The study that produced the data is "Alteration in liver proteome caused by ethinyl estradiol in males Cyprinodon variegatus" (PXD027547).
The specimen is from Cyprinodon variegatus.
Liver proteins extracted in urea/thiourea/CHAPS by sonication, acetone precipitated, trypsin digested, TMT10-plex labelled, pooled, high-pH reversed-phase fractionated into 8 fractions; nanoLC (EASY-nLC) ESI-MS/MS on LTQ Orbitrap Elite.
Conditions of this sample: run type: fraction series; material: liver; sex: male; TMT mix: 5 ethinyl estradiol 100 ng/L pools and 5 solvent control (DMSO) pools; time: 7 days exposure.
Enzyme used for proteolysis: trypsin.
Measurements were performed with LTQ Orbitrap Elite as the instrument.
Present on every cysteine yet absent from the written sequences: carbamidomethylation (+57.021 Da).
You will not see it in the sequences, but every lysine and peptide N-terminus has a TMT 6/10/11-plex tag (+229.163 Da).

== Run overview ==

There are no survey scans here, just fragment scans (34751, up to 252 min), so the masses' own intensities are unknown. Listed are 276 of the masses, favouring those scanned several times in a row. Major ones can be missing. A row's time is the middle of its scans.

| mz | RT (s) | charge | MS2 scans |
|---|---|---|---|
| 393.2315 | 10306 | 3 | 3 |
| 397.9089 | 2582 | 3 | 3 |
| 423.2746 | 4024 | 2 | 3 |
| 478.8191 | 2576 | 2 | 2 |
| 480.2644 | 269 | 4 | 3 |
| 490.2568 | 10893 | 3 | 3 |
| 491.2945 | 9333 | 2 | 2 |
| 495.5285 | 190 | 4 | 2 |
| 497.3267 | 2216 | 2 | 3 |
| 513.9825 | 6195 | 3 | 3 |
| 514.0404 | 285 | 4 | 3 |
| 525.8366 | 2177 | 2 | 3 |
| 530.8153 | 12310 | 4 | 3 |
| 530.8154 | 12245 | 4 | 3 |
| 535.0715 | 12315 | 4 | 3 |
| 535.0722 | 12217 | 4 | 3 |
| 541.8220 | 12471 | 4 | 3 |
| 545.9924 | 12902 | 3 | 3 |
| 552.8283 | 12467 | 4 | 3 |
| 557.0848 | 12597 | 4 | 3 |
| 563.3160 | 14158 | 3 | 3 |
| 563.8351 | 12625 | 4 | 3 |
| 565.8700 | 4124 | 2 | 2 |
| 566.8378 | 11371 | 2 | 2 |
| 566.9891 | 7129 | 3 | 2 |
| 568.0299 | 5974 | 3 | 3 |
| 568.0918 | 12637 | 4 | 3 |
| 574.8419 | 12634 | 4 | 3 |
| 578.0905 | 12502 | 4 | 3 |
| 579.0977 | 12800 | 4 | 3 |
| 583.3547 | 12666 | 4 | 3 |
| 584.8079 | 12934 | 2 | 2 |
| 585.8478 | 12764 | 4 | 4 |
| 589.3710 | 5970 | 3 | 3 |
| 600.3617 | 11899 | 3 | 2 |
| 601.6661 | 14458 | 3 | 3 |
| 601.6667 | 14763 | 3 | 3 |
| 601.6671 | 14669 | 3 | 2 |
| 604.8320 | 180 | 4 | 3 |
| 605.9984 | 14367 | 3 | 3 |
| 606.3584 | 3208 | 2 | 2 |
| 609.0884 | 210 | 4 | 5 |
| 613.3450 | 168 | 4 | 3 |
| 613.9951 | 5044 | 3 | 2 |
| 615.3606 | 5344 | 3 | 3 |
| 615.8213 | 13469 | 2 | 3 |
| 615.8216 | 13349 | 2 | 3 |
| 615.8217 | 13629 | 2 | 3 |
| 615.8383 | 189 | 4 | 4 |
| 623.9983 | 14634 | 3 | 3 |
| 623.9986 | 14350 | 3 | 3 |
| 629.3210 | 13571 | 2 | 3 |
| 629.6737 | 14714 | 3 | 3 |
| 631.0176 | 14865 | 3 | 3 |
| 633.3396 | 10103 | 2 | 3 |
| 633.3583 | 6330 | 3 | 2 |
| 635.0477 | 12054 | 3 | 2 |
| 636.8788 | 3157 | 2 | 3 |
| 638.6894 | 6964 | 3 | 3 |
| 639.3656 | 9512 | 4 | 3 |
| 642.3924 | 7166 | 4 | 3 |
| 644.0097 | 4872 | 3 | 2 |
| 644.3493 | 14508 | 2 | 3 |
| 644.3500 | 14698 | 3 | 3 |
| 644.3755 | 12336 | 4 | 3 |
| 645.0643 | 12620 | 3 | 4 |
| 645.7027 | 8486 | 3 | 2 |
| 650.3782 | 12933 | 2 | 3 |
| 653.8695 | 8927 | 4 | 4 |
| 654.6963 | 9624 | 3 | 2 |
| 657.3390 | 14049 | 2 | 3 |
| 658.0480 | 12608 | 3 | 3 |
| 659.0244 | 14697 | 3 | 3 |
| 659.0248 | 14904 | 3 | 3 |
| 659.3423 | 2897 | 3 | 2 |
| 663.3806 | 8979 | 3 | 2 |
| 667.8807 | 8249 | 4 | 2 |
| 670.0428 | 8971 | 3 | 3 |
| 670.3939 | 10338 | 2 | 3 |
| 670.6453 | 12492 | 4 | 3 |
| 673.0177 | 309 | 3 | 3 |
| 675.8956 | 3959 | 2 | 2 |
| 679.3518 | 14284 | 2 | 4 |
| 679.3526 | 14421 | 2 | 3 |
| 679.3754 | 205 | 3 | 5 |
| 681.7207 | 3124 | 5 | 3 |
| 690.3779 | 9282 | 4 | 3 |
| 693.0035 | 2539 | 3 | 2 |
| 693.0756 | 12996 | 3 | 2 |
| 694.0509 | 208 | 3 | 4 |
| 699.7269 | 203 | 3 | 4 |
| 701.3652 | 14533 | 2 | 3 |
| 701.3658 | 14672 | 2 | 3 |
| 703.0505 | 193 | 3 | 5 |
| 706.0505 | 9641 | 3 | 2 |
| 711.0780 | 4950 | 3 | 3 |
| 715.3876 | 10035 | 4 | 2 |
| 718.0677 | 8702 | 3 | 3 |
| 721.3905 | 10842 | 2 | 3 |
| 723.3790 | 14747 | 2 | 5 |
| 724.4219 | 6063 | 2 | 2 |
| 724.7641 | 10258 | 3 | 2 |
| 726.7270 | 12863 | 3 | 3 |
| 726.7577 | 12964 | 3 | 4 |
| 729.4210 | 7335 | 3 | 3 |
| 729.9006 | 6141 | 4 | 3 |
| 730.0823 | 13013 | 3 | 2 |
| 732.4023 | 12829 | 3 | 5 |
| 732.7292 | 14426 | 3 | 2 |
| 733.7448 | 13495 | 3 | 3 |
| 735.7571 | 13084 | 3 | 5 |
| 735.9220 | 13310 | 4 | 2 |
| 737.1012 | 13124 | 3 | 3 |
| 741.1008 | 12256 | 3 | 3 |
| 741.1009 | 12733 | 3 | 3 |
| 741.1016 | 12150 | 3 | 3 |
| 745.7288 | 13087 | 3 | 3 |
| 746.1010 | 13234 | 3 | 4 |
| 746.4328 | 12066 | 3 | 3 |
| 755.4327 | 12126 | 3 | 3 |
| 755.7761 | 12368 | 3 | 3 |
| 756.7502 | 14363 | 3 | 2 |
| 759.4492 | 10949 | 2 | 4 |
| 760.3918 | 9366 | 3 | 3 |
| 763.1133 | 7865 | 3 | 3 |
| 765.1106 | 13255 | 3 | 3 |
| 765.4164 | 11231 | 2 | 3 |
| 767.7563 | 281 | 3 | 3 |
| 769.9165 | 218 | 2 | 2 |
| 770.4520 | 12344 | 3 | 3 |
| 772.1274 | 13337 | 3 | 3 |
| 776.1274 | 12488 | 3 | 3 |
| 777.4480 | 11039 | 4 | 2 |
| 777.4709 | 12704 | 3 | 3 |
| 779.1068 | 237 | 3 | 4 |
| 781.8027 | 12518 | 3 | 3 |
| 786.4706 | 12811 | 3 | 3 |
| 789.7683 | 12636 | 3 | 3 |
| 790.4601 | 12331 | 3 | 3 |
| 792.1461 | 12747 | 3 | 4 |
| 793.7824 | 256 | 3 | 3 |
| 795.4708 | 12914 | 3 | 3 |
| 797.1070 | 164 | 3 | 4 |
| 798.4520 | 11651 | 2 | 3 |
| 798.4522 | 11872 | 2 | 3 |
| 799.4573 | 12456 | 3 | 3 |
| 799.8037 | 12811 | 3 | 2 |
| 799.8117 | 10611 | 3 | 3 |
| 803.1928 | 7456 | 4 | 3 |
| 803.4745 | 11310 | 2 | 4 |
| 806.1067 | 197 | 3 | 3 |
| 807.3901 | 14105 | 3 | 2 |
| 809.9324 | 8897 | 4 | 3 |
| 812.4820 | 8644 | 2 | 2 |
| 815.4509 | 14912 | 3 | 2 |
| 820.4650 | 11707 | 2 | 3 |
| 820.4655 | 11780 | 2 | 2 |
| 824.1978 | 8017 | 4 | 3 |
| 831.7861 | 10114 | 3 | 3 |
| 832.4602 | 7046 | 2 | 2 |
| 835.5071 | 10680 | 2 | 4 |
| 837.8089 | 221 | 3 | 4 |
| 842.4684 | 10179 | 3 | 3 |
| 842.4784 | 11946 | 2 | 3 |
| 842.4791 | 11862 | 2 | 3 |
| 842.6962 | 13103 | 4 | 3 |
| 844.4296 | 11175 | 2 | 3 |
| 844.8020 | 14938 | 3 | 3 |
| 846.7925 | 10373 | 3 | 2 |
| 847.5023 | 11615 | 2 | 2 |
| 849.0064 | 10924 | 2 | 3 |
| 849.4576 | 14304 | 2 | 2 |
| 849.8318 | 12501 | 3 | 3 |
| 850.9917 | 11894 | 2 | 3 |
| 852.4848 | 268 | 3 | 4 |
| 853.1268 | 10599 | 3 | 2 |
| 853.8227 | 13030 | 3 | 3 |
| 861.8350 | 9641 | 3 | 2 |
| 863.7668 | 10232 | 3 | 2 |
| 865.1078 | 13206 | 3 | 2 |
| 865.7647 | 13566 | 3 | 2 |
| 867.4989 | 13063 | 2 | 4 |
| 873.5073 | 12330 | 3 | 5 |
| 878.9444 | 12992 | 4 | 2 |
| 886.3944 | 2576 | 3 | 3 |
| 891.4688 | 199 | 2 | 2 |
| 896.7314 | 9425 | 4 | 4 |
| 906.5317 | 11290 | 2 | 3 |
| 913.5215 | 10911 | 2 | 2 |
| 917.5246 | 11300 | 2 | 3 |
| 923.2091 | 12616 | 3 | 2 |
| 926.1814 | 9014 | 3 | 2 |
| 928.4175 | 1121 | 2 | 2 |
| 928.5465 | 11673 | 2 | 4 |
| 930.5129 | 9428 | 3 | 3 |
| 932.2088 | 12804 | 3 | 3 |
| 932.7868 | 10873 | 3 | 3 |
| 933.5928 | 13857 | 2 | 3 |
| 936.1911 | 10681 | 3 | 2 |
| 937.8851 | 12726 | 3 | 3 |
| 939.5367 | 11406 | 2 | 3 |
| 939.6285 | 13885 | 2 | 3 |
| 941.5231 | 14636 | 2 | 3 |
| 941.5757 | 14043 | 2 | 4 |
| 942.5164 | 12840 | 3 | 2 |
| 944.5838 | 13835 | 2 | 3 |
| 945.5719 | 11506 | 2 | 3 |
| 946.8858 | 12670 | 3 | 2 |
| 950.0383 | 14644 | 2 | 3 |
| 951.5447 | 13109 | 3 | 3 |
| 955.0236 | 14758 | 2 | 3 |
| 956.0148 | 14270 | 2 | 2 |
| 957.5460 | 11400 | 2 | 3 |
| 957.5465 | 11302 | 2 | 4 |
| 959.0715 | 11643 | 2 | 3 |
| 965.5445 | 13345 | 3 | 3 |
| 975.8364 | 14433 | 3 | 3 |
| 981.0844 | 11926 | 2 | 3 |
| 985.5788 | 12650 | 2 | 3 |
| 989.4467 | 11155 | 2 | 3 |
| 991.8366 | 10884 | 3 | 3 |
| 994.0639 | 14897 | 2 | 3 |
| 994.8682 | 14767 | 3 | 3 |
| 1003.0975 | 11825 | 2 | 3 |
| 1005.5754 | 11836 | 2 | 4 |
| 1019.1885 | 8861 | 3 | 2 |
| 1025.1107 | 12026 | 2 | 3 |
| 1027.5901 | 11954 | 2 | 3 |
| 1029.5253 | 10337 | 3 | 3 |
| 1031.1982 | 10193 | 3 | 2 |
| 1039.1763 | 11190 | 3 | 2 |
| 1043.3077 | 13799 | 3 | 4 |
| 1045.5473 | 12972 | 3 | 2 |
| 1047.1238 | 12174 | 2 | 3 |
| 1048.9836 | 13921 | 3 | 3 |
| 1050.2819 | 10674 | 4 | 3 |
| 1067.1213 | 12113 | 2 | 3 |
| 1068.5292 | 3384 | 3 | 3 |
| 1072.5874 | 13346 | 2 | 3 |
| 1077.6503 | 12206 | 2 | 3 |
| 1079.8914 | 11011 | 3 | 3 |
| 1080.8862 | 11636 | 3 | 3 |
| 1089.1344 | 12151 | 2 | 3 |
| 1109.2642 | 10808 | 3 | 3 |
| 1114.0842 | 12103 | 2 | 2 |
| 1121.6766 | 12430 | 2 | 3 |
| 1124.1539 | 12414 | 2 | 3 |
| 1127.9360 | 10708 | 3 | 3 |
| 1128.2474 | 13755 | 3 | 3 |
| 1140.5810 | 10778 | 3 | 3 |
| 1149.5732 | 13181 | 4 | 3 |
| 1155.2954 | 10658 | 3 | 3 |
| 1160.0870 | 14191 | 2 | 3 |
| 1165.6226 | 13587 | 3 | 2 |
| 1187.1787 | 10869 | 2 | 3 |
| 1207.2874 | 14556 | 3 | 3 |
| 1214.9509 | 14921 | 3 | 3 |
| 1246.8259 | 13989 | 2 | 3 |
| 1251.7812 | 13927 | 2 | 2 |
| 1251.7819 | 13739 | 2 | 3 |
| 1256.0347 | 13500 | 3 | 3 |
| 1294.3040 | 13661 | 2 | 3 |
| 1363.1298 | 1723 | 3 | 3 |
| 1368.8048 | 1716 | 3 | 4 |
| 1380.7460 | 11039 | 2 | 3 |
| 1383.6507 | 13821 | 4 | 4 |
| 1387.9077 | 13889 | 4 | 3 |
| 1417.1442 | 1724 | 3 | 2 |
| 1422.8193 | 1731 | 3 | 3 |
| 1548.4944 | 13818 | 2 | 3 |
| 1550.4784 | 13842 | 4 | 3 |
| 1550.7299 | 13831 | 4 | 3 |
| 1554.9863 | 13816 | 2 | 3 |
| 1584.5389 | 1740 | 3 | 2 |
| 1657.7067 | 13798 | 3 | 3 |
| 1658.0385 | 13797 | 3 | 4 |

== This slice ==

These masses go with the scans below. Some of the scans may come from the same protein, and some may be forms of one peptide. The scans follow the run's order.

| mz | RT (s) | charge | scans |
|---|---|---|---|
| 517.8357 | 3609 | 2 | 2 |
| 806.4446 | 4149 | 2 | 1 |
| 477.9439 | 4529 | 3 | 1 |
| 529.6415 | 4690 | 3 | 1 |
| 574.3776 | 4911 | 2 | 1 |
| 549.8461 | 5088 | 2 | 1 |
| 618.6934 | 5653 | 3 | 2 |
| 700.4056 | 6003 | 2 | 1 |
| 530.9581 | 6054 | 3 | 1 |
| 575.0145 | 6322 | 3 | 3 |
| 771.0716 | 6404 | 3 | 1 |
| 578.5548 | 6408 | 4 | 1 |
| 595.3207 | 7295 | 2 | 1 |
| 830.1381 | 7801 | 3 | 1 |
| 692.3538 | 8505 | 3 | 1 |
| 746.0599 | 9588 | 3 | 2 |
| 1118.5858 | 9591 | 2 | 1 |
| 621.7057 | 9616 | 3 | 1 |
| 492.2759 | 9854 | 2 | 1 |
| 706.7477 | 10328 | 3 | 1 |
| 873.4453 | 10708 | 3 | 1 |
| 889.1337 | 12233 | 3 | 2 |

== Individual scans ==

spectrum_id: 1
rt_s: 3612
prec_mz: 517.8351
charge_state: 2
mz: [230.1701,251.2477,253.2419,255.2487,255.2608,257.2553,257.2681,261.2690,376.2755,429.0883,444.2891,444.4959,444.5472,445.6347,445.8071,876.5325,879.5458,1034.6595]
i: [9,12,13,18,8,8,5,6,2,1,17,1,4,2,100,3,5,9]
Marked peaks: no assignments
Leading candidate: unassigned

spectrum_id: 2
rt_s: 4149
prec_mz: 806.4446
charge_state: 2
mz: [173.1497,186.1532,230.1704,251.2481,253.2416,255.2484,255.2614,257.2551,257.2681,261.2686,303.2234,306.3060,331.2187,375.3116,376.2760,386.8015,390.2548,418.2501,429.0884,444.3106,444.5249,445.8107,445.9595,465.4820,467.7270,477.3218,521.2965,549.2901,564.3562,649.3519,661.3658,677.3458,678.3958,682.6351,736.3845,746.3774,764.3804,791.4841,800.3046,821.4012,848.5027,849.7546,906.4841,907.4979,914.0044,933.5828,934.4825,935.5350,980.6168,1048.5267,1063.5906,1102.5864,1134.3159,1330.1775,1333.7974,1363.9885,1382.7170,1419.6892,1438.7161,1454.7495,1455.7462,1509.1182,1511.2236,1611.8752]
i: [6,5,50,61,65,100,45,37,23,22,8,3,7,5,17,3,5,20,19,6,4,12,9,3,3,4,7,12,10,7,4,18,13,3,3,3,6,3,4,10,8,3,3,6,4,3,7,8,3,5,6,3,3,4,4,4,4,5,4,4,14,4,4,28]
Marked peaks:
376.2760 y1 +K
477.3218 y2 +T
564.3562 y3 +S
678.3958 y4 +N
791.4841 y5 +I
848.5027 y6 +G
935.5350 y7 +S
1063.5906 y8 +Q
331.2187 b1 +T
418.2501 b2 +S
549.2901 b3 +M
677.3458 b4 +Q
764.3804 b5 +S
821.4012 b6 +G
934.4825 b7 +I
1048.5267 b8 +N
661.3658 y4-NH3
746.3774 b5-H2O
303.2234 a1
390.2548 a2
521.2965 a3
649.3519 a4
736.3845 a5
906.4841 a7
1611.8752 precursor
230.1704 tag ion
Leading candidate: TSMQSGINSTK (confidence 99%)

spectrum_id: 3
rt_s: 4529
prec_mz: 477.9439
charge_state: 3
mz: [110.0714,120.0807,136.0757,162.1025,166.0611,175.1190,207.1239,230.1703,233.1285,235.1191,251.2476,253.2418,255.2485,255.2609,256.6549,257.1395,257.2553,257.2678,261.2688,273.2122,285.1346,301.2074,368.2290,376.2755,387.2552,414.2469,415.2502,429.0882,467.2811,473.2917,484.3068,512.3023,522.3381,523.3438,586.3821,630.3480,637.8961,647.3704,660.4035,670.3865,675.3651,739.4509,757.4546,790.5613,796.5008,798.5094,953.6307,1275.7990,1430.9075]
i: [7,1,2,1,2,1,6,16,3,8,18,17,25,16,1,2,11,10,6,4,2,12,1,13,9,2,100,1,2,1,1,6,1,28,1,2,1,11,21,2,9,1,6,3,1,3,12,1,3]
Marked peaks:
376.2755 y1 +K
523.3438 y2 +F
660.4035 y3 +H
757.4546 y4 +P
301.2074 b1 +A
415.2502 b2 +N
512.3023 b3 +P
675.3651 b4 +Y
273.2122 a1
387.2552 a2
484.3068 a3
647.3704 a4
207.1239 internal PH-CO
235.1191 internal PH
257.1395 internal HF-CO
285.1346 internal HF
110.0714 imm H
120.0807 imm F
136.0757 imm Y
230.1703 tag ion
Leading candidate: ANPYPHFK (confidence 99%)

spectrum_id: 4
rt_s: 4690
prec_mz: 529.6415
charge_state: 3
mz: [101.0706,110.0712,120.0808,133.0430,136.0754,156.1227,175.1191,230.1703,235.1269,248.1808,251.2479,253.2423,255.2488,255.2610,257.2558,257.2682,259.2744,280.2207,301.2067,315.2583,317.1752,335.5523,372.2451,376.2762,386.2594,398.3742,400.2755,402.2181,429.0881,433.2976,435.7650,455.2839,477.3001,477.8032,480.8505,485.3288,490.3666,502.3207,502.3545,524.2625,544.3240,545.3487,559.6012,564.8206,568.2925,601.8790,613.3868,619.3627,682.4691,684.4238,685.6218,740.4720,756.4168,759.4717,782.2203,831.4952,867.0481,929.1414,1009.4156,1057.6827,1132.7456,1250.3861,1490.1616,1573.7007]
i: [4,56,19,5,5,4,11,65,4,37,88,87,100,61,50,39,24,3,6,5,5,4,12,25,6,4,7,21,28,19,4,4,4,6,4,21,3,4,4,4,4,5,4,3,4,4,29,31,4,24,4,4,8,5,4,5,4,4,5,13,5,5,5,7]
Marked peaks:
376.2762 y1 +K
433.2976 y2 +G
619.3627 y4 +GE
756.4168 y5 +H
301.2067 b1 +A
372.2451 b2 +A
485.3288 b3 +L
613.3868 b4 +Q
684.4238 b5 +A
831.4952 b6 +F
544.3240 y3-H2O
101.0706 imm Q
110.0712 imm H
120.0808 imm F
230.1703 tag ion
Leading candidate: AALQAFHGEGK (confidence 99%)

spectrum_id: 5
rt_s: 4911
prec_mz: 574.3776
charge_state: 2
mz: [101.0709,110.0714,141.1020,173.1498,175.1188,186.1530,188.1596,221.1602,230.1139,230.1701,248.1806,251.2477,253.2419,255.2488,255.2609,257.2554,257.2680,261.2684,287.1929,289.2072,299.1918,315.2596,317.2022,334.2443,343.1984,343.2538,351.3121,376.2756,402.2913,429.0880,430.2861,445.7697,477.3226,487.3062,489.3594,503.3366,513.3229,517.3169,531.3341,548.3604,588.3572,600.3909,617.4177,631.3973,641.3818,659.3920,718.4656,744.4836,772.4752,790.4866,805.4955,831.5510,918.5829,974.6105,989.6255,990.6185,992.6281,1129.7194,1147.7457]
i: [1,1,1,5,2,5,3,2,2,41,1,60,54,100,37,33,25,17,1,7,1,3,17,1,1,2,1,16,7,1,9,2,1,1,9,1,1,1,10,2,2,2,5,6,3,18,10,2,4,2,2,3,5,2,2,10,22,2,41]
Marked peaks:
376.2756 y1 +K
489.3594 y2 +I
718.4656 y5 +SAA
805.4955 y6 +S
343.2538 b1 +I
430.2861 b2 +S
517.3169 b3 +S
588.3572 b4 +A
659.3920 b5 +A
772.4752 b6 +I
641.3818 b5-H2O
315.2596 a1
402.2913 a2
631.3973 a5
744.4836 a6
1147.7457 precursor
230.1701 tag ion
Leading candidate: ISSAAIK (confidence 90%)

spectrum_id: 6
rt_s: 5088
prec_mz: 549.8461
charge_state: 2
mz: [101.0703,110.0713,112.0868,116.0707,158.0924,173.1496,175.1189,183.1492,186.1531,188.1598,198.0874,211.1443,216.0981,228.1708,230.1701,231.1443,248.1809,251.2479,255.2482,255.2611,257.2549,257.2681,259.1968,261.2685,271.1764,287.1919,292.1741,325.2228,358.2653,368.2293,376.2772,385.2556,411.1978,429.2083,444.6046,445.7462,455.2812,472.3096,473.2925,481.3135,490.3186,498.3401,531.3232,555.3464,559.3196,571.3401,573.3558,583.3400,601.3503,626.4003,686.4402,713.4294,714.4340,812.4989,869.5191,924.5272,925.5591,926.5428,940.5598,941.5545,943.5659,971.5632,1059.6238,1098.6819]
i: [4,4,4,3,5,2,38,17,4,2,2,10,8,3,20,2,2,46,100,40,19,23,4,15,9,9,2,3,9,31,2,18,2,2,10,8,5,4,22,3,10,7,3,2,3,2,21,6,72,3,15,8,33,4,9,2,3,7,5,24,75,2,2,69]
Marked peaks:
175.1189 y1 +R
385.2556 y3 +PL
498.3401 y4 +L
626.4003 y5 +Q
713.4294 y6 +S
812.4989 y7 +V
287.1919 b1 +G
473.2925 b3 +VS
601.3503 b4 +Q
714.4340 b5 +L
158.0924 y1-NH3
271.1764 y2-NH3
368.2293 y3-NH3
481.3135 y4-NH3
455.2812 b3-H2O
583.3400 b4-H2O
259.1968 a1
358.2653 a2
573.3558 a4
686.4402 a5
1098.6819 precursor
101.0703 imm Q
112.0868 imm R-NH3
230.1701 tag ion
Leading candidate: GVSQLPLR (confidence 99%)

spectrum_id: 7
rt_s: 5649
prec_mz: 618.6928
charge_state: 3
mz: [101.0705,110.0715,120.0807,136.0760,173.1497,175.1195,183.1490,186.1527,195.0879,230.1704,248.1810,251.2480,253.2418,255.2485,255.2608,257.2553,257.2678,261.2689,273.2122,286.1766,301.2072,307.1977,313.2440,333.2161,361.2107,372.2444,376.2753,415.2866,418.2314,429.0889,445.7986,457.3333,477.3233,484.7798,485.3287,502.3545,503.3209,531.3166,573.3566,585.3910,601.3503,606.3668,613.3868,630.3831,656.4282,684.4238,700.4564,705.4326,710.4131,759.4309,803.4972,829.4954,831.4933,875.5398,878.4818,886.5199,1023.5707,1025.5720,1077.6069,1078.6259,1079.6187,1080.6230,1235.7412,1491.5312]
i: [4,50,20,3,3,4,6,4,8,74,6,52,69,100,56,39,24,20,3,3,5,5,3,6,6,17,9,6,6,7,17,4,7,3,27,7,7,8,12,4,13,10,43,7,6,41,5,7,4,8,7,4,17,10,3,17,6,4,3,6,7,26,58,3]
Relative to scan 4, this peptide measures about 267.15 Da heavier. Shared peaks include that scan's b1, b2, b3, b4, b5 and b6. Moved by the same mass: that scan's y2 to 700.4564 (y5 here), y4 to 886.5199 (y7 here), y5 to 1023.5707 (y8 here).
Marked peaks:
286.1766 y3 +PIG
700.4564 y5 +GK
829.4954 y6 +E
886.5199 y7 +G
1023.5707 y8 +H
301.2072 b1 +A
372.2444 b2 +A
485.3287 b3 +L
613.3868 b4 +Q
684.4238 b5 +A
831.4933 b6 +F
484.7798 b7++ +H
1025.5720 b8 +G
273.2122 a1
457.3333 a3
585.3910 a4
656.4282 a5
803.4972 a6
601.3503 internal GEGK
101.0705 imm Q
110.0715 imm H
120.0807 imm F
230.1704 tag ion
Leading candidate: AALQAFHGEGKPIG (confidence 99%)

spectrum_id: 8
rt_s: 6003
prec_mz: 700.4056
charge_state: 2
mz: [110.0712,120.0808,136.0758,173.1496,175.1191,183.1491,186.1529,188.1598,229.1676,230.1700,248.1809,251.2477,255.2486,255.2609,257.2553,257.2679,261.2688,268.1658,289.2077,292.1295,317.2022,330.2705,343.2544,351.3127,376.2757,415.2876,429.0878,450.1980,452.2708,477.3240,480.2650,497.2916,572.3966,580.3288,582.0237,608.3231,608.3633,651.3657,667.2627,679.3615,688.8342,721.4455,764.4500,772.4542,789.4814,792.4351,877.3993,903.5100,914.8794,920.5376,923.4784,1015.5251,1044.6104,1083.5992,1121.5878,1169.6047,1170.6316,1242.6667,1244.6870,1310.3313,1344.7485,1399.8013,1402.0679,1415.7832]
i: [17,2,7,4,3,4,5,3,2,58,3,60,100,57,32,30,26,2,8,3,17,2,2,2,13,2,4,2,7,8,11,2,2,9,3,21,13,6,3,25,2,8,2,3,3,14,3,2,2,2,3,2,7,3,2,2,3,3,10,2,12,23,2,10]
Marked peaks:
376.2757 y1 +K
477.3240 y2 +T
608.3633 y3 +M
721.4455 y4 +L
920.5376 y6 +QA
1083.5992 y7 +Y
317.2022 b1 +S
480.2650 b2 +Y
608.3231 b3 +Q
679.3615 b4 +A
792.4351 b5 +L
923.4784 b6 +M
903.5100 y6-NH3
289.2077 a1
452.2708 a2
580.3288 a3
651.3657 a4
764.4500 a5
1399.8013 precursor
136.0758 imm Y
230.1700 tag ion
Leading candidate: SYQALMTK (confidence 99%)

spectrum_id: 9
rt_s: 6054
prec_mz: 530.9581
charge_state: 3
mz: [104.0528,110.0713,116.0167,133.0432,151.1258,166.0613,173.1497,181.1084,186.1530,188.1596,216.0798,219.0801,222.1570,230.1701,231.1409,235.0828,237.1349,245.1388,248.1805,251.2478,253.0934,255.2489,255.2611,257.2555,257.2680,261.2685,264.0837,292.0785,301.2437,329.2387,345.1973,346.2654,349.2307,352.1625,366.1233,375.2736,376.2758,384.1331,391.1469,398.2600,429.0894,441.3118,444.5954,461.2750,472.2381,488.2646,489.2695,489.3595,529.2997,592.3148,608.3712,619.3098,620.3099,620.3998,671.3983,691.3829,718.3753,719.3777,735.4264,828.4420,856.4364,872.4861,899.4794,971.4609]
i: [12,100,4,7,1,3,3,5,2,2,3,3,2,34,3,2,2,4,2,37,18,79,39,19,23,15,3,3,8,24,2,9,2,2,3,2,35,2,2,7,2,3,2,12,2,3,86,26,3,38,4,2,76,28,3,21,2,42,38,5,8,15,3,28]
Marked peaks:
376.2758 y1 +K
489.3595 y2 +L
620.3998 y3 +M
735.4264 y4 +D
872.4861 y5 +H
329.2387 b1 +V
489.2695 b2 +C
620.3099 b3 +M
719.3777 b4 +V
856.4364 b5 +H
971.4609 b6 +D
301.2437 a1
461.2750 a2
592.3148 a3
691.3829 a4
828.4420 a5
237.1349 internal VH
253.0934 internal HD
264.0837 internal CM-CO
292.0785 internal CM
352.1625 internal VHD
384.1331 internal HDM
391.1469 internal CMV
104.0528 imm M
110.0713 imm H
133.0432 imm C(cam)
230.1701 tag ion
Leading candidate: VCMVHDMLK (confidence 99%)

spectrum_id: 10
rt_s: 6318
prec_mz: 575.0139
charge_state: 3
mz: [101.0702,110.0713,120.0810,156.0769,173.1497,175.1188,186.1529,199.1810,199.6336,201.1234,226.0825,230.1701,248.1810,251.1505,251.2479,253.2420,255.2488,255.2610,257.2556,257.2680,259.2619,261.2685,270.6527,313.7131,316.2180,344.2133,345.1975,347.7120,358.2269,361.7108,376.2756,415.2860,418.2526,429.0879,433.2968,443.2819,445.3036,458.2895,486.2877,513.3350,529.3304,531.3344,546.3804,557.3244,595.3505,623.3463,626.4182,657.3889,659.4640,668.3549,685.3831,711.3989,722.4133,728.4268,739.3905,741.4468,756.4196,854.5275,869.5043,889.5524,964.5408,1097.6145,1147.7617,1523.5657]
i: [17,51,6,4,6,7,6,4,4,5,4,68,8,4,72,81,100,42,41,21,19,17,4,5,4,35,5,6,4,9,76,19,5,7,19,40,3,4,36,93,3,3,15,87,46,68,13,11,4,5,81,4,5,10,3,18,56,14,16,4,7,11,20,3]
Marked peaks:
376.2756 y1 +K
513.3350 y2 +H
626.4182 y3 +L
313.7131 y3++
741.4468 y4 +D
854.5275 y5 +L
344.2133 b1 +N
443.2819 b2 +V
557.3244 b3 +N
685.3831 b4 +Q
756.4196 b5 +A
869.5043 b6 +L
1097.6145 b8 +LD
668.3549 b4-NH3
739.3905 b5-NH3
316.2180 a1
415.2860 a2
529.3304 a3
657.3889 a4
728.4268 a5
251.1505 internal LH
101.0702 imm Q
110.0713 imm H
230.1701 tag ion
Leading candidate: NVNQALLDLHK (confidence 99%)

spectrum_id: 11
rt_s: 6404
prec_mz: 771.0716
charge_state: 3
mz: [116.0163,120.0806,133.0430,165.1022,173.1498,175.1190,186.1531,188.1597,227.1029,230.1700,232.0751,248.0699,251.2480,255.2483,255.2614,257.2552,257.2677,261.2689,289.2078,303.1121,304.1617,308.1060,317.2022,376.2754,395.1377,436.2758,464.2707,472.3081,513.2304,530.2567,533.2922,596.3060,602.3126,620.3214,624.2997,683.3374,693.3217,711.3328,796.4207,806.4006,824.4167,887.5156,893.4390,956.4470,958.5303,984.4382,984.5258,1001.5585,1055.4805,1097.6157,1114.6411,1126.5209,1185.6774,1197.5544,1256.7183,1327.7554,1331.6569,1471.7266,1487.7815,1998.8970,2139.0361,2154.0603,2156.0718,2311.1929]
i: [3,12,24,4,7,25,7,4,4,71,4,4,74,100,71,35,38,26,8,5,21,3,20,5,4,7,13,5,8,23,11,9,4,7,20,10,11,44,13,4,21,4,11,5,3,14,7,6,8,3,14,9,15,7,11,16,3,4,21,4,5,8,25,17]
Marked peaks:
175.1190 y1 +R
304.1617 y2 +E
530.2567 y4 +PE
887.5156 y5 +K
1001.5585 y6 +N
1114.6411 y7 +L
1185.6774 y8 +A
1256.7183 y9 +A
1327.7554 y10 +A
1487.7815 y11 +C
317.2022 b1 +S
464.2707 b2 +F
624.2997 b3 +C
711.3328 b4 +S
824.4167 b5 +I
984.4382 b6 +C
1055.4805 b7 +A
1126.5209 b8 +A
1197.5544 b9 +A
513.2304 y4-NH3
984.5258 y6-NH3
1097.6157 y7-NH3
693.3217 b4-H2O
806.4006 b5-H2O
289.2078 a1
436.2758 a2
596.3060 a3
683.3374 a4
796.4207 a5
956.4470 a6
2311.1929 precursor
303.1121 internal CAA
395.1377 internal FCS
120.0806 imm F
133.0430 imm C(cam)
230.1700 tag ion
Leading candidate: SFCSICAAALNKPEER (confidence 99%)

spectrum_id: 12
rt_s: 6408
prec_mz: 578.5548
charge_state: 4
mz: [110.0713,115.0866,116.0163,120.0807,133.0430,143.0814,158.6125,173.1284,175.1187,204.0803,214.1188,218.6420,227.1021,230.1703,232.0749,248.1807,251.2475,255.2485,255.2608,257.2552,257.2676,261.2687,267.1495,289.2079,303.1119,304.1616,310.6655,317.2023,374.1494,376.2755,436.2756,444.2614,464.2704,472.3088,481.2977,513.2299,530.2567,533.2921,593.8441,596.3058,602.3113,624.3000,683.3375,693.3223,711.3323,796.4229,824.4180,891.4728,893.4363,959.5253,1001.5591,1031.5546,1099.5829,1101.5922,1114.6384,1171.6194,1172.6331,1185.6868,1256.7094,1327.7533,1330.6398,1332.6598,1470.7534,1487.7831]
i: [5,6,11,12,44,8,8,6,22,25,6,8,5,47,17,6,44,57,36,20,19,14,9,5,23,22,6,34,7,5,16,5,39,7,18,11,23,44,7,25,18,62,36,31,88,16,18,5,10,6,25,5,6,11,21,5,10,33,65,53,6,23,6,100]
Same neutral mass as scan 11, in a different charge state and at about the same time. Recurring here: that scan's y2, y4, y6, y7, y8, y9, y10 and y11.
Marked peaks:
175.1187 y1 +R
304.1616 y2 +E
530.2567 y4 +PE
444.2614 y5++ +K
1001.5591 y6 +N
1114.6384 y7 +L
1185.6868 y8 +A
1256.7094 y9 +A
1327.7533 y10 +A
1487.7831 y11 +C
317.2023 b1 +S
464.2704 b2 +F
624.3000 b3 +C
711.3323 b4 +S
824.4180 b5 +I
891.4728 b12++
513.2299 y4-NH3
1470.7534 y11-NH3
693.3223 b4-H2O
289.2079 a1
436.2756 a2
596.3058 a3
683.3375 a4
796.4229 a5
115.0866 internal AA-CO
143.0814 internal AA
204.0803 internal CA-CO
214.1188 internal AAA
227.1021 internal PE
232.0749 internal CA
303.1119 internal CAA
374.1494 internal CAAA
472.3088 internal NK
120.0807 imm F
133.0430 imm C(cam)
230.1703 tag ion
Leading candidate: SFCSICAAALNKPEER (confidence 99%)

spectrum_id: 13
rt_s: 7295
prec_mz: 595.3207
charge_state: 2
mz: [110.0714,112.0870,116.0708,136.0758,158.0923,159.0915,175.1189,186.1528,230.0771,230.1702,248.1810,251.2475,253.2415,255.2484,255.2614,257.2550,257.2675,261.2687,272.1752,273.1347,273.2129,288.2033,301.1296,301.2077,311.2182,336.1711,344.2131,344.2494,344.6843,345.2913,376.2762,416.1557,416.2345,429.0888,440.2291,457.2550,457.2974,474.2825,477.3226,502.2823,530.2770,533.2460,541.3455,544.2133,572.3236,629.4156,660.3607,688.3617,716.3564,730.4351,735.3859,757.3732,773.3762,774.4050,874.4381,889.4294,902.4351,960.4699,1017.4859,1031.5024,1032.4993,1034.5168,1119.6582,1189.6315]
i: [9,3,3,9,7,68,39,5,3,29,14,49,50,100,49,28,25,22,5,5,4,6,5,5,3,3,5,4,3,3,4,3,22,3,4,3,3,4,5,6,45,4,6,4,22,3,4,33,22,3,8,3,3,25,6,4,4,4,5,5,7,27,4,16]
Marked peaks:
175.1189 y1 +R
288.2033 y2 +L
474.2825 y3 +W
660.3607 y4 +W
774.4050 y5 +N
889.4294 y6 +D
301.2077 b1 +A
416.2345 b2 +D
530.2770 b3 +N
716.3564 b4 +W
902.4351 b5 +W
158.0923 y1-NH3
457.2550 y3-NH3
757.3732 y5-NH3
273.2129 a1
502.2823 a3
688.3617 a4
874.4381 a5
1189.6315 precursor
416.1557 internal DNW
112.0870 imm R-NH3
159.0915 imm W
230.1702 tag ion
Leading candidate: ADNWWLR (confidence 99%)

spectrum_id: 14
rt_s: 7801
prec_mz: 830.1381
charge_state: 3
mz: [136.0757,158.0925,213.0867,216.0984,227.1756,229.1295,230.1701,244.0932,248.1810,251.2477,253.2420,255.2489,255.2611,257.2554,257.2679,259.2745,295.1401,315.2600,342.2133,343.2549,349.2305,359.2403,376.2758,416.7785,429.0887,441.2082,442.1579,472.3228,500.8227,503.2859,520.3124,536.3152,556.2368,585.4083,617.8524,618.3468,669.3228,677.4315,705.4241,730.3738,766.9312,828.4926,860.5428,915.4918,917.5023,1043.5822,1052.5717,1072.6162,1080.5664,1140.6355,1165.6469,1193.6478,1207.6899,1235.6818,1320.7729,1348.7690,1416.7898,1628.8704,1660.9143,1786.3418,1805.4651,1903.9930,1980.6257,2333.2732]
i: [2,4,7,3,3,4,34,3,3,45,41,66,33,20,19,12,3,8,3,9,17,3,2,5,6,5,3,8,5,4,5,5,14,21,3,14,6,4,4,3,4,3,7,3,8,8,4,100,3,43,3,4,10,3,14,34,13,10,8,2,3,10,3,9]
Marked peaks:
359.2403 y3 +LAR
472.3228 y4 +L
585.4083 y5 +I
828.4926 y7 +QD
1043.5822 y9 +SQ
1140.6355 y10 +P
1416.7898 y12 +YL
1628.8704 y14 +PD
343.2549 b1 +L
503.2859 b2 +C
860.5428 b3 +K
1072.6162 b5 +PD
1235.6818 b6 +Y
618.3468 b6++
1348.7690 b7 +L
766.9312 b9++ +PS
1660.9143 b10 +Q
1903.9930 b12 +QD
158.0925 y1-NH3
229.1295 y2-NH3
342.2133 y3-NH3
315.2600 a1
1207.6899 a6
1320.7729 a7
213.0867 internal PD
216.0984 internal SQ
227.1756 internal IL
244.0932 internal QD
441.2082 internal PSQQ
556.2368 internal PSQQD
669.3228 internal PSQQDI
730.3738 internal CKPD
136.0757 imm Y
230.1701 tag ion
Leading candidate: LCKPDYLPSQQDILLAR (confidence 99%)

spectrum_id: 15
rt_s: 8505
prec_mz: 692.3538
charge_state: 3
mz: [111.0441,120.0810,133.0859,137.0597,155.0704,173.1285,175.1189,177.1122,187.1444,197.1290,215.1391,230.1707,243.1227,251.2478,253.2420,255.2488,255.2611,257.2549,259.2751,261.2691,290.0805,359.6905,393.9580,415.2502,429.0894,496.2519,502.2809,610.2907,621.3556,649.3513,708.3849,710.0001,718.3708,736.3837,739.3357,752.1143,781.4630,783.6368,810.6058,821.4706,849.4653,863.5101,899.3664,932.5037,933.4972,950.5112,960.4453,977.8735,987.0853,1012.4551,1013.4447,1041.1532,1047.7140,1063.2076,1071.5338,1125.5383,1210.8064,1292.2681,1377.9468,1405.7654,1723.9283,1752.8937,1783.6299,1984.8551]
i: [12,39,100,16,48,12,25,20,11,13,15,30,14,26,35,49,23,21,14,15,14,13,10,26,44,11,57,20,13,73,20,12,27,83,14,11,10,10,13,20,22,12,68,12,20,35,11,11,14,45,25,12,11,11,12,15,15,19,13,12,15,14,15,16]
Marked peaks:
175.1189 y1 +R
496.2519 y4 +SSF
610.2907 y5 +N
739.3357 y6 +E
899.3664 y7 +C
1012.4551 y8 +I
1125.5383 y9 +I
415.2502 b2 +GQ
502.2809 b3 +S
649.3513 b4 +F
736.3837 b5 +S
849.4653 b6 +L
950.5112 b7 +T
718.3708 b5-H2O
932.5037 b7-H2O
933.4972 b7-NH3
621.3556 a4
708.3849 a5
821.4706 a6
120.0810 imm F
230.1707 tag ion
Leading candidate: GQSFSLTIICENSSFR (confidence 99%)

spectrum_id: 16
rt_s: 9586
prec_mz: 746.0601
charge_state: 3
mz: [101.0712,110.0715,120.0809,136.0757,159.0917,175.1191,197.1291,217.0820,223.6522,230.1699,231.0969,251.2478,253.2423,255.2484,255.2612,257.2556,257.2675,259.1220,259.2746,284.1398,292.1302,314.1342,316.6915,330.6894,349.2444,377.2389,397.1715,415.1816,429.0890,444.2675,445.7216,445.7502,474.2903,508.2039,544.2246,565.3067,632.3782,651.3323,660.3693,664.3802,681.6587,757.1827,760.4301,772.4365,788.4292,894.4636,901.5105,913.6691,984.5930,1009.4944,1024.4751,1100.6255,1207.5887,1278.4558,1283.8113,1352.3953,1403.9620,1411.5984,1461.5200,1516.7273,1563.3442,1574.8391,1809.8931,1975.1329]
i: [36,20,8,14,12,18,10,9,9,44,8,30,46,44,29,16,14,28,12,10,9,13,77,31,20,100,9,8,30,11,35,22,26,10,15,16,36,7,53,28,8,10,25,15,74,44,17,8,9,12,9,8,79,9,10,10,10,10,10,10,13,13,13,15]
Marked peaks:
175.1191 y1 +R
565.3067 y5
664.3802 y6 +V
894.4636 y8 +TE
1009.4944 y9 +D
1207.5887 y11 +PT
377.2389 b1 +F
474.2903 b2 +P
660.3693 b3 +W
788.4292 b4 +Q
901.5105 b5 +L
349.2444 a1
632.3782 a3
760.4301 a4
292.1302 internal AGY
314.1342 internal PTD
415.1816 internal PTDT
544.2246 internal PTDTE
101.0712 imm Q
120.0809 imm F
136.0757 imm Y
159.0917 imm W
230.1699 tag ion
Leading candidate: FPWQLQPTDTEVAGYVR (confidence 99%)

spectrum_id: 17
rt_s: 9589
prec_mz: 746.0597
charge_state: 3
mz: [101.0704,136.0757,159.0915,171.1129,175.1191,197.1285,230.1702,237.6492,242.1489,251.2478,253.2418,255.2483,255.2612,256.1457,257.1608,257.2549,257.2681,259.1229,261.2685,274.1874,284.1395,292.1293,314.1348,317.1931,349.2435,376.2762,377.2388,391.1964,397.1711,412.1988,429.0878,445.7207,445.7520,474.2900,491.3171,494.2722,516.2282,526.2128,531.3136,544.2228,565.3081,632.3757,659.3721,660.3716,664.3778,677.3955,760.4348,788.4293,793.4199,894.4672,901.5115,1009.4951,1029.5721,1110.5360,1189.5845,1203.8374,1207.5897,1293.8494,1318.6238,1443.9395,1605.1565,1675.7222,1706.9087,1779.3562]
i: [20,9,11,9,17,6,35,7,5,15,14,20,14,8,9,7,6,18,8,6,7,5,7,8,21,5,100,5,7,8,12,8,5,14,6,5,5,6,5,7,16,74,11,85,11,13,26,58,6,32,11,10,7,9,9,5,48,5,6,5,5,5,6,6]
Same precursor as scan 16 and at about the same time. The peaks in common include scan 16's b4, b5, y1, y5, y6, y8, y9 and y11.
Marked peaks:
175.1191 y1 +R
274.1874 y2 +V
494.2722 y4 +GY
565.3081 y5 +A
664.3778 y6 +V
793.4199 y7 +E
894.4672 y8 +T
1009.4951 y9 +D
1110.5360 y10 +T
1207.5897 y11 +P
377.2388 b1 +F
474.2900 b2 +P
660.3716 b3 +W
788.4293 b4 +Q
901.5115 b5 +L
1029.5721 b6 +Q
257.1608 y2-NH3
1189.5845 y11-H2O
1318.6238 y12-NH3
349.2435 a1
632.3757 a3
760.4348 a4
171.1129 internal VA
242.1489 internal QL
256.1457 internal PW-CO
284.1395 internal PW
292.1293 internal AGY
314.1348 internal PTD
391.1964 internal VAGY
412.1988 internal PWQ
544.2228 internal PTDTE
101.0704 imm Q
136.0757 imm Y
159.0915 imm W
230.1702 tag ion
Leading candidate: FPWQLQPTDTEVAGYVR (confidence 99%)

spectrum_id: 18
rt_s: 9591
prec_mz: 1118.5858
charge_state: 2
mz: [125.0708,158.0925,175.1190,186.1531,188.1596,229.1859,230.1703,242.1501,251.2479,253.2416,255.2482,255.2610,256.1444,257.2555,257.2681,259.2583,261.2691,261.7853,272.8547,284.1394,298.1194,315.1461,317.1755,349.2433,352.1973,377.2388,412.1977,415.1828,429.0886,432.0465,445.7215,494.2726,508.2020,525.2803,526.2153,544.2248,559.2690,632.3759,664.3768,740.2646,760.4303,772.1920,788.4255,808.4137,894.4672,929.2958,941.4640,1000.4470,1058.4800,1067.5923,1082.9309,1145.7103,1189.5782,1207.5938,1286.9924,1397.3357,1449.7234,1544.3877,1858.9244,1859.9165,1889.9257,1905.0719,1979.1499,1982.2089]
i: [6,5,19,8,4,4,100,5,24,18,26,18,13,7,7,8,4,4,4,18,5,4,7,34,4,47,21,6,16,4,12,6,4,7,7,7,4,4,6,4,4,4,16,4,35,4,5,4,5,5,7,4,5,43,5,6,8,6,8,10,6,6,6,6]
Same neutral mass as scan 17, in a different charge state and at about the same time. Recurring here: that scan's b1, b4, y1, y4, y6, y8 and y11.
Marked peaks:
175.1190 y1 +R
494.2726 y4 +GYV
664.3768 y6 +VA
894.4672 y8 +TE
1207.5938 y11 +PTD
1859.9165 y16
377.2388 b1 +F
788.4255 b4 +PWQ
158.0925 y1-NH3
1189.5782 y11-H2O
349.2433 a1
632.3759 a3
760.4303 a4
412.1977 internal PWQ
415.1828 internal PTDT
525.2803 internal PWQL
544.2248 internal PTDTE
230.1703 tag ion
Leading candidate: FPWQLQPTDTEVAGYVR (confidence 90%)

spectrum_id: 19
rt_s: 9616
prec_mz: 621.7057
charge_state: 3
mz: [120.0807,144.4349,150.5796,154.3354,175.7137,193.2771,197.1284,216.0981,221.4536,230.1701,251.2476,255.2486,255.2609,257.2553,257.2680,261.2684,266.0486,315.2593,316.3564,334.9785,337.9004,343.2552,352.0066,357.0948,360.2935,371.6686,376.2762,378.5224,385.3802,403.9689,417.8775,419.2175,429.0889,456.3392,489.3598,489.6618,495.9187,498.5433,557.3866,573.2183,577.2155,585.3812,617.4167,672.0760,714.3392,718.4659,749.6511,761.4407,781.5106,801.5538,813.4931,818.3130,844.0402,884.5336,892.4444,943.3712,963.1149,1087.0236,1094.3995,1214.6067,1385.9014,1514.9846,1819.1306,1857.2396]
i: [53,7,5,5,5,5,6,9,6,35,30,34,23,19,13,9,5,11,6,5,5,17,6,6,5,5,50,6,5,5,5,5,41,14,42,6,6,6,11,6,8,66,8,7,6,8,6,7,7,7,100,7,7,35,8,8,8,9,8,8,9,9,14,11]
Marked peaks:
376.2762 y1 +K
489.3598 y2 +L
617.4167 y3 +Q
718.4659 y4 +T
343.2552 b1 +L
456.3392 b2 +L
585.3812 b3 +E
813.4931 b5 +ID
884.5336 b6 +A
315.2593 a1
557.3866 a3
216.0981 internal NT
120.0807 imm F
230.1701 tag ion
Leading candidate: LLEIDAFNTQLK (confidence 99%)

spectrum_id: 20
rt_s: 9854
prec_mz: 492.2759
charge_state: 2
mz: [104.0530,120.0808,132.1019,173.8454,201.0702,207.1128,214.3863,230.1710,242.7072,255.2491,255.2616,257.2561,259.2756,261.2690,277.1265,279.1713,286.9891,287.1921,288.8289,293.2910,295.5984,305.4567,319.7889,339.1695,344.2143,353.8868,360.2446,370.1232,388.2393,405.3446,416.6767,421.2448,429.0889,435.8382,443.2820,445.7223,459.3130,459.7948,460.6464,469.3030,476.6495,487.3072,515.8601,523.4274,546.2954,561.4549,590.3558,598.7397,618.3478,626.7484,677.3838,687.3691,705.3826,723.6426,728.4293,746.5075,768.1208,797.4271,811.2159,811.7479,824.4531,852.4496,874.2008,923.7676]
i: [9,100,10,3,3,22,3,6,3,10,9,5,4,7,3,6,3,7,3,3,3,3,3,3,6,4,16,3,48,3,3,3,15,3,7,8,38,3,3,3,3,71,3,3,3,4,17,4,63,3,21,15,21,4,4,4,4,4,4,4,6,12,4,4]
Marked peaks:
132.1019 y1 +L
279.1713 y2 +F
287.1921 b1 +G
388.2393 b2 +T
487.3072 b3 +V
618.3478 b4 +M
705.3826 b5 +S
852.4496 b6 +F
687.3691 b5-H2O
360.2446 a2
459.3130 a3
590.3558 a4
677.3838 a5
824.4531 a6
104.0530 imm M
120.0808 imm F
230.1710 tag ion
Leading candidate: GTVMSFL (confidence 98%)

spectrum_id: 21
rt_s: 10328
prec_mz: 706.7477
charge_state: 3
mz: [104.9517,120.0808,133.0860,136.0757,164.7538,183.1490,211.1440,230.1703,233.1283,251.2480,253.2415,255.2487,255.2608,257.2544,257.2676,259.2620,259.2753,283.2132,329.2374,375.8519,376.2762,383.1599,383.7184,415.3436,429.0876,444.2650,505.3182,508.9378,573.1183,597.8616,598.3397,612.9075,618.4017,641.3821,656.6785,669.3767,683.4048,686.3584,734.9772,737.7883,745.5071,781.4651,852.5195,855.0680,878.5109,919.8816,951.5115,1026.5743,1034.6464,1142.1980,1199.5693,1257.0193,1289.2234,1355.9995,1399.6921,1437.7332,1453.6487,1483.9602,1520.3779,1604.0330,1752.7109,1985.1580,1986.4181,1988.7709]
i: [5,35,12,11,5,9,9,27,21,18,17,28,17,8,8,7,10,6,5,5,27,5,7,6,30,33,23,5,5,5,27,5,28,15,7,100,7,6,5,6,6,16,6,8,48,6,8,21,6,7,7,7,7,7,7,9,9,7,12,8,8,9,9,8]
Marked peaks:
376.2762 y1 +K
505.3182 y2 +E
618.4017 y3 +L
781.4651 y4 +Y
878.5109 y5 +P
329.2374 b1 +V
444.2650 b2 +D
598.3397 b4 +PG
669.3767 b5 +A
1026.5743 b8 +PLF
641.3821 a5
183.1490 internal PL-CO
211.1440 internal PL
120.0808 imm F
136.0757 imm Y
230.1703 tag ion
Leading candidate: VDPGAPLFITPYLEK (confidence 99%)

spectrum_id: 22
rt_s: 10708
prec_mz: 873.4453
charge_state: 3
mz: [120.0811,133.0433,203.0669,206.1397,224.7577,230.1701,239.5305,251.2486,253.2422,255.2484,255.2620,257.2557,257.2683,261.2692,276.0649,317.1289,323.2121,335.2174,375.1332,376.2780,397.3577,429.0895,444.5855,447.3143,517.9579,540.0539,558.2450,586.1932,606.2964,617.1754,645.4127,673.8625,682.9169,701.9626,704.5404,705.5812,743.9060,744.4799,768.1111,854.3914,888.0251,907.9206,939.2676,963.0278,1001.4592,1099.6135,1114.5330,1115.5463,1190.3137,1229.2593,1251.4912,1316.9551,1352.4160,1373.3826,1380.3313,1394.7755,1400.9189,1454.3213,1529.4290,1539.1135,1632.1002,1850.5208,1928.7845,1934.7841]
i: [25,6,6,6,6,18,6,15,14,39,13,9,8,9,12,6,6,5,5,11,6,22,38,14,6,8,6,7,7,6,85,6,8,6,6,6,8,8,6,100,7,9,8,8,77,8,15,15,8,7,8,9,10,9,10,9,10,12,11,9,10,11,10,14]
Marked peaks:
376.2780 y1 +K
447.3143 y2 +A
645.4127 y4 +PT
323.2121 y4++
744.4799 y5 +V
854.3914 b6
1001.4592 b7 +F
1114.5330 b8 +I
743.9060 y12-H2O++
375.1332 internal DVC
120.0811 imm F
133.0433 imm C(cam)
230.1701 tag ion
Leading candidate: MSSFGDFIALSDVCDVPTAK (confidence 90%)

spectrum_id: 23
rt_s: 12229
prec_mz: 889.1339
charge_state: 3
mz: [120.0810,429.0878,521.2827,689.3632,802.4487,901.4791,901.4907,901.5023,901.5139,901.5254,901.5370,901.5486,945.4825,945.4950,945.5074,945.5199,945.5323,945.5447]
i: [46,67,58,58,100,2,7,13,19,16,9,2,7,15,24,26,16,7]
Marked peaks:
521.2827 y4
945.5199 y8
689.3632 b5
802.4487 b6 +L
901.5139 b7 +V
120.0810 imm F
Leading candidate: DSLGSLVGDQLFVCPVLDFAQR (confidence 60%)

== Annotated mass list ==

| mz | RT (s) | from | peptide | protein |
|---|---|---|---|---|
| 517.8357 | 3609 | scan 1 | no label | - |
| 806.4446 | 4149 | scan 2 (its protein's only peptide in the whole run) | TSMQSGINSTK | NADH dehydrogenase [ubiquinone] iron-sulfur protein 4, mitochondrial (A0A3Q2G3K4) (rests on one peptide) |
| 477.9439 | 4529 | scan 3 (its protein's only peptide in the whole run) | ANPYPHFK | NADH dehydrogenase [ubiquinone] 1 beta subcomplex subunit 4 (A0A3Q2CKD4) (rests on one peptide) |
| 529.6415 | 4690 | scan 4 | AALQAFHGEGK | Zgc:162944 (A0A3Q2GQL0) |
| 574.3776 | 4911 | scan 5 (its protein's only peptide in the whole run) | ISSAAIK | a variant or close relative of Pyrroline-5-carboxylate reductase (A0A3Q2DE64) (rests on one peptide) |
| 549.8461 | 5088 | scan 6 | GVSQLPLR | Bifunctional purine biosynthesis protein ATIC (A0A3Q2CR96) |
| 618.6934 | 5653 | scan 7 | AALQAFHGEGKPIG | Zgc:162944 (A0A3Q2GQL0) |
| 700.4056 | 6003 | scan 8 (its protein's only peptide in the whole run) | SYQALMTK | Mitochondrial inner membrane protein Mpv17 (A0A3Q2EAV7) (rests on one peptide) |
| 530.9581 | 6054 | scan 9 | VCMVHDMLK | Bifunctional purine biosynthesis protein ATIC (A0A3Q2CR96) |
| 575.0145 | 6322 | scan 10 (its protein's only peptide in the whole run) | NVNQALLDLHK | Ferritin (A0A3Q2D0Q7) (rests on one peptide) |
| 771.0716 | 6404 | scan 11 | SFCSICAAALNKPEER | D-dopachrome decarboxylase (A0A3Q2CSB7) |
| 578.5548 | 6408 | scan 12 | SFCSICAAALNKPEER | D-dopachrome decarboxylase (A0A3Q2CSB7) |
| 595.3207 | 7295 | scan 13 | ADNWWLR | Bifunctional purine biosynthesis protein ATIC (A0A3Q2CR96) |
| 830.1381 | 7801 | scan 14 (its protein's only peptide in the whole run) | LCKPDYLPSQQDILLAR | Guanine nucleotide binding protein (G protein), alpha 13b (A0A3Q2CQH1) (rests on one peptide) |
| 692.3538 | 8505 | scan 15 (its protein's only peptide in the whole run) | GQSFSLTIICENSSFR | Galectin (A0A3Q2E3R3) (rests on one peptide) |
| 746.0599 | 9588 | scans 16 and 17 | FPWQLQPTDTEVAGYVR | Probable serine carboxypeptidase CPVL (A0A3Q2E5B4) |
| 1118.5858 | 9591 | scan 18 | FPWQLQPTDTEVAGYVR | Probable serine carboxypeptidase CPVL (A0A3Q2E5B4) |
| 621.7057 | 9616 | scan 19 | LLEIDAFNTQLK | Intersectin-1 (A0A3Q2E793) |
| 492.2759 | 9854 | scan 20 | GTVMSFL | D-dopachrome decarboxylase (A0A3Q2CSB7) |
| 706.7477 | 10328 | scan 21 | VDPGAPLFITPYLEK | Probable serine carboxypeptidase CPVL (A0A3Q2E5B4) |
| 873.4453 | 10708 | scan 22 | MSSFGDFIALSDVCDVPTAK | Bifunctional purine biosynthesis protein ATIC (A0A3Q2CR96) |
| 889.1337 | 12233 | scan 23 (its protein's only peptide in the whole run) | DSLGSLVGDQLFVCPVLDFAQR (uncertain) | Carboxylic ester hydrolase (A0A3Q2DB06), if the peptide is right (rests on one peptide) |

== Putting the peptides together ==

- Scans 4 and 7: 2 peptides of Zgc:162944 (A0A3Q2GQL0). These scans cover residues 150-163 of its 254 residues.
- Scans 6, 9, 13 and 22: 4 peptides of Bifunctional purine biosynthesis protein ATIC (A0A3Q2CR96). These scans cover residues 200-207, 286-294, 312-331 and 461-467 of its 591 residues.
- Scans 11, 12 and 20: 2 peptides of D-dopachrome decarboxylase (A0A3Q2CSB7). These scans cover residues 22-37 and 112-118 of its 118 residues.
- Scans 16, 17, 18 and 21: 2 peptides of Probable serine carboxypeptidase CPVL (A0A3Q2E5B4). These scans cover residues 43-57 and 424-440 of its 479 residues.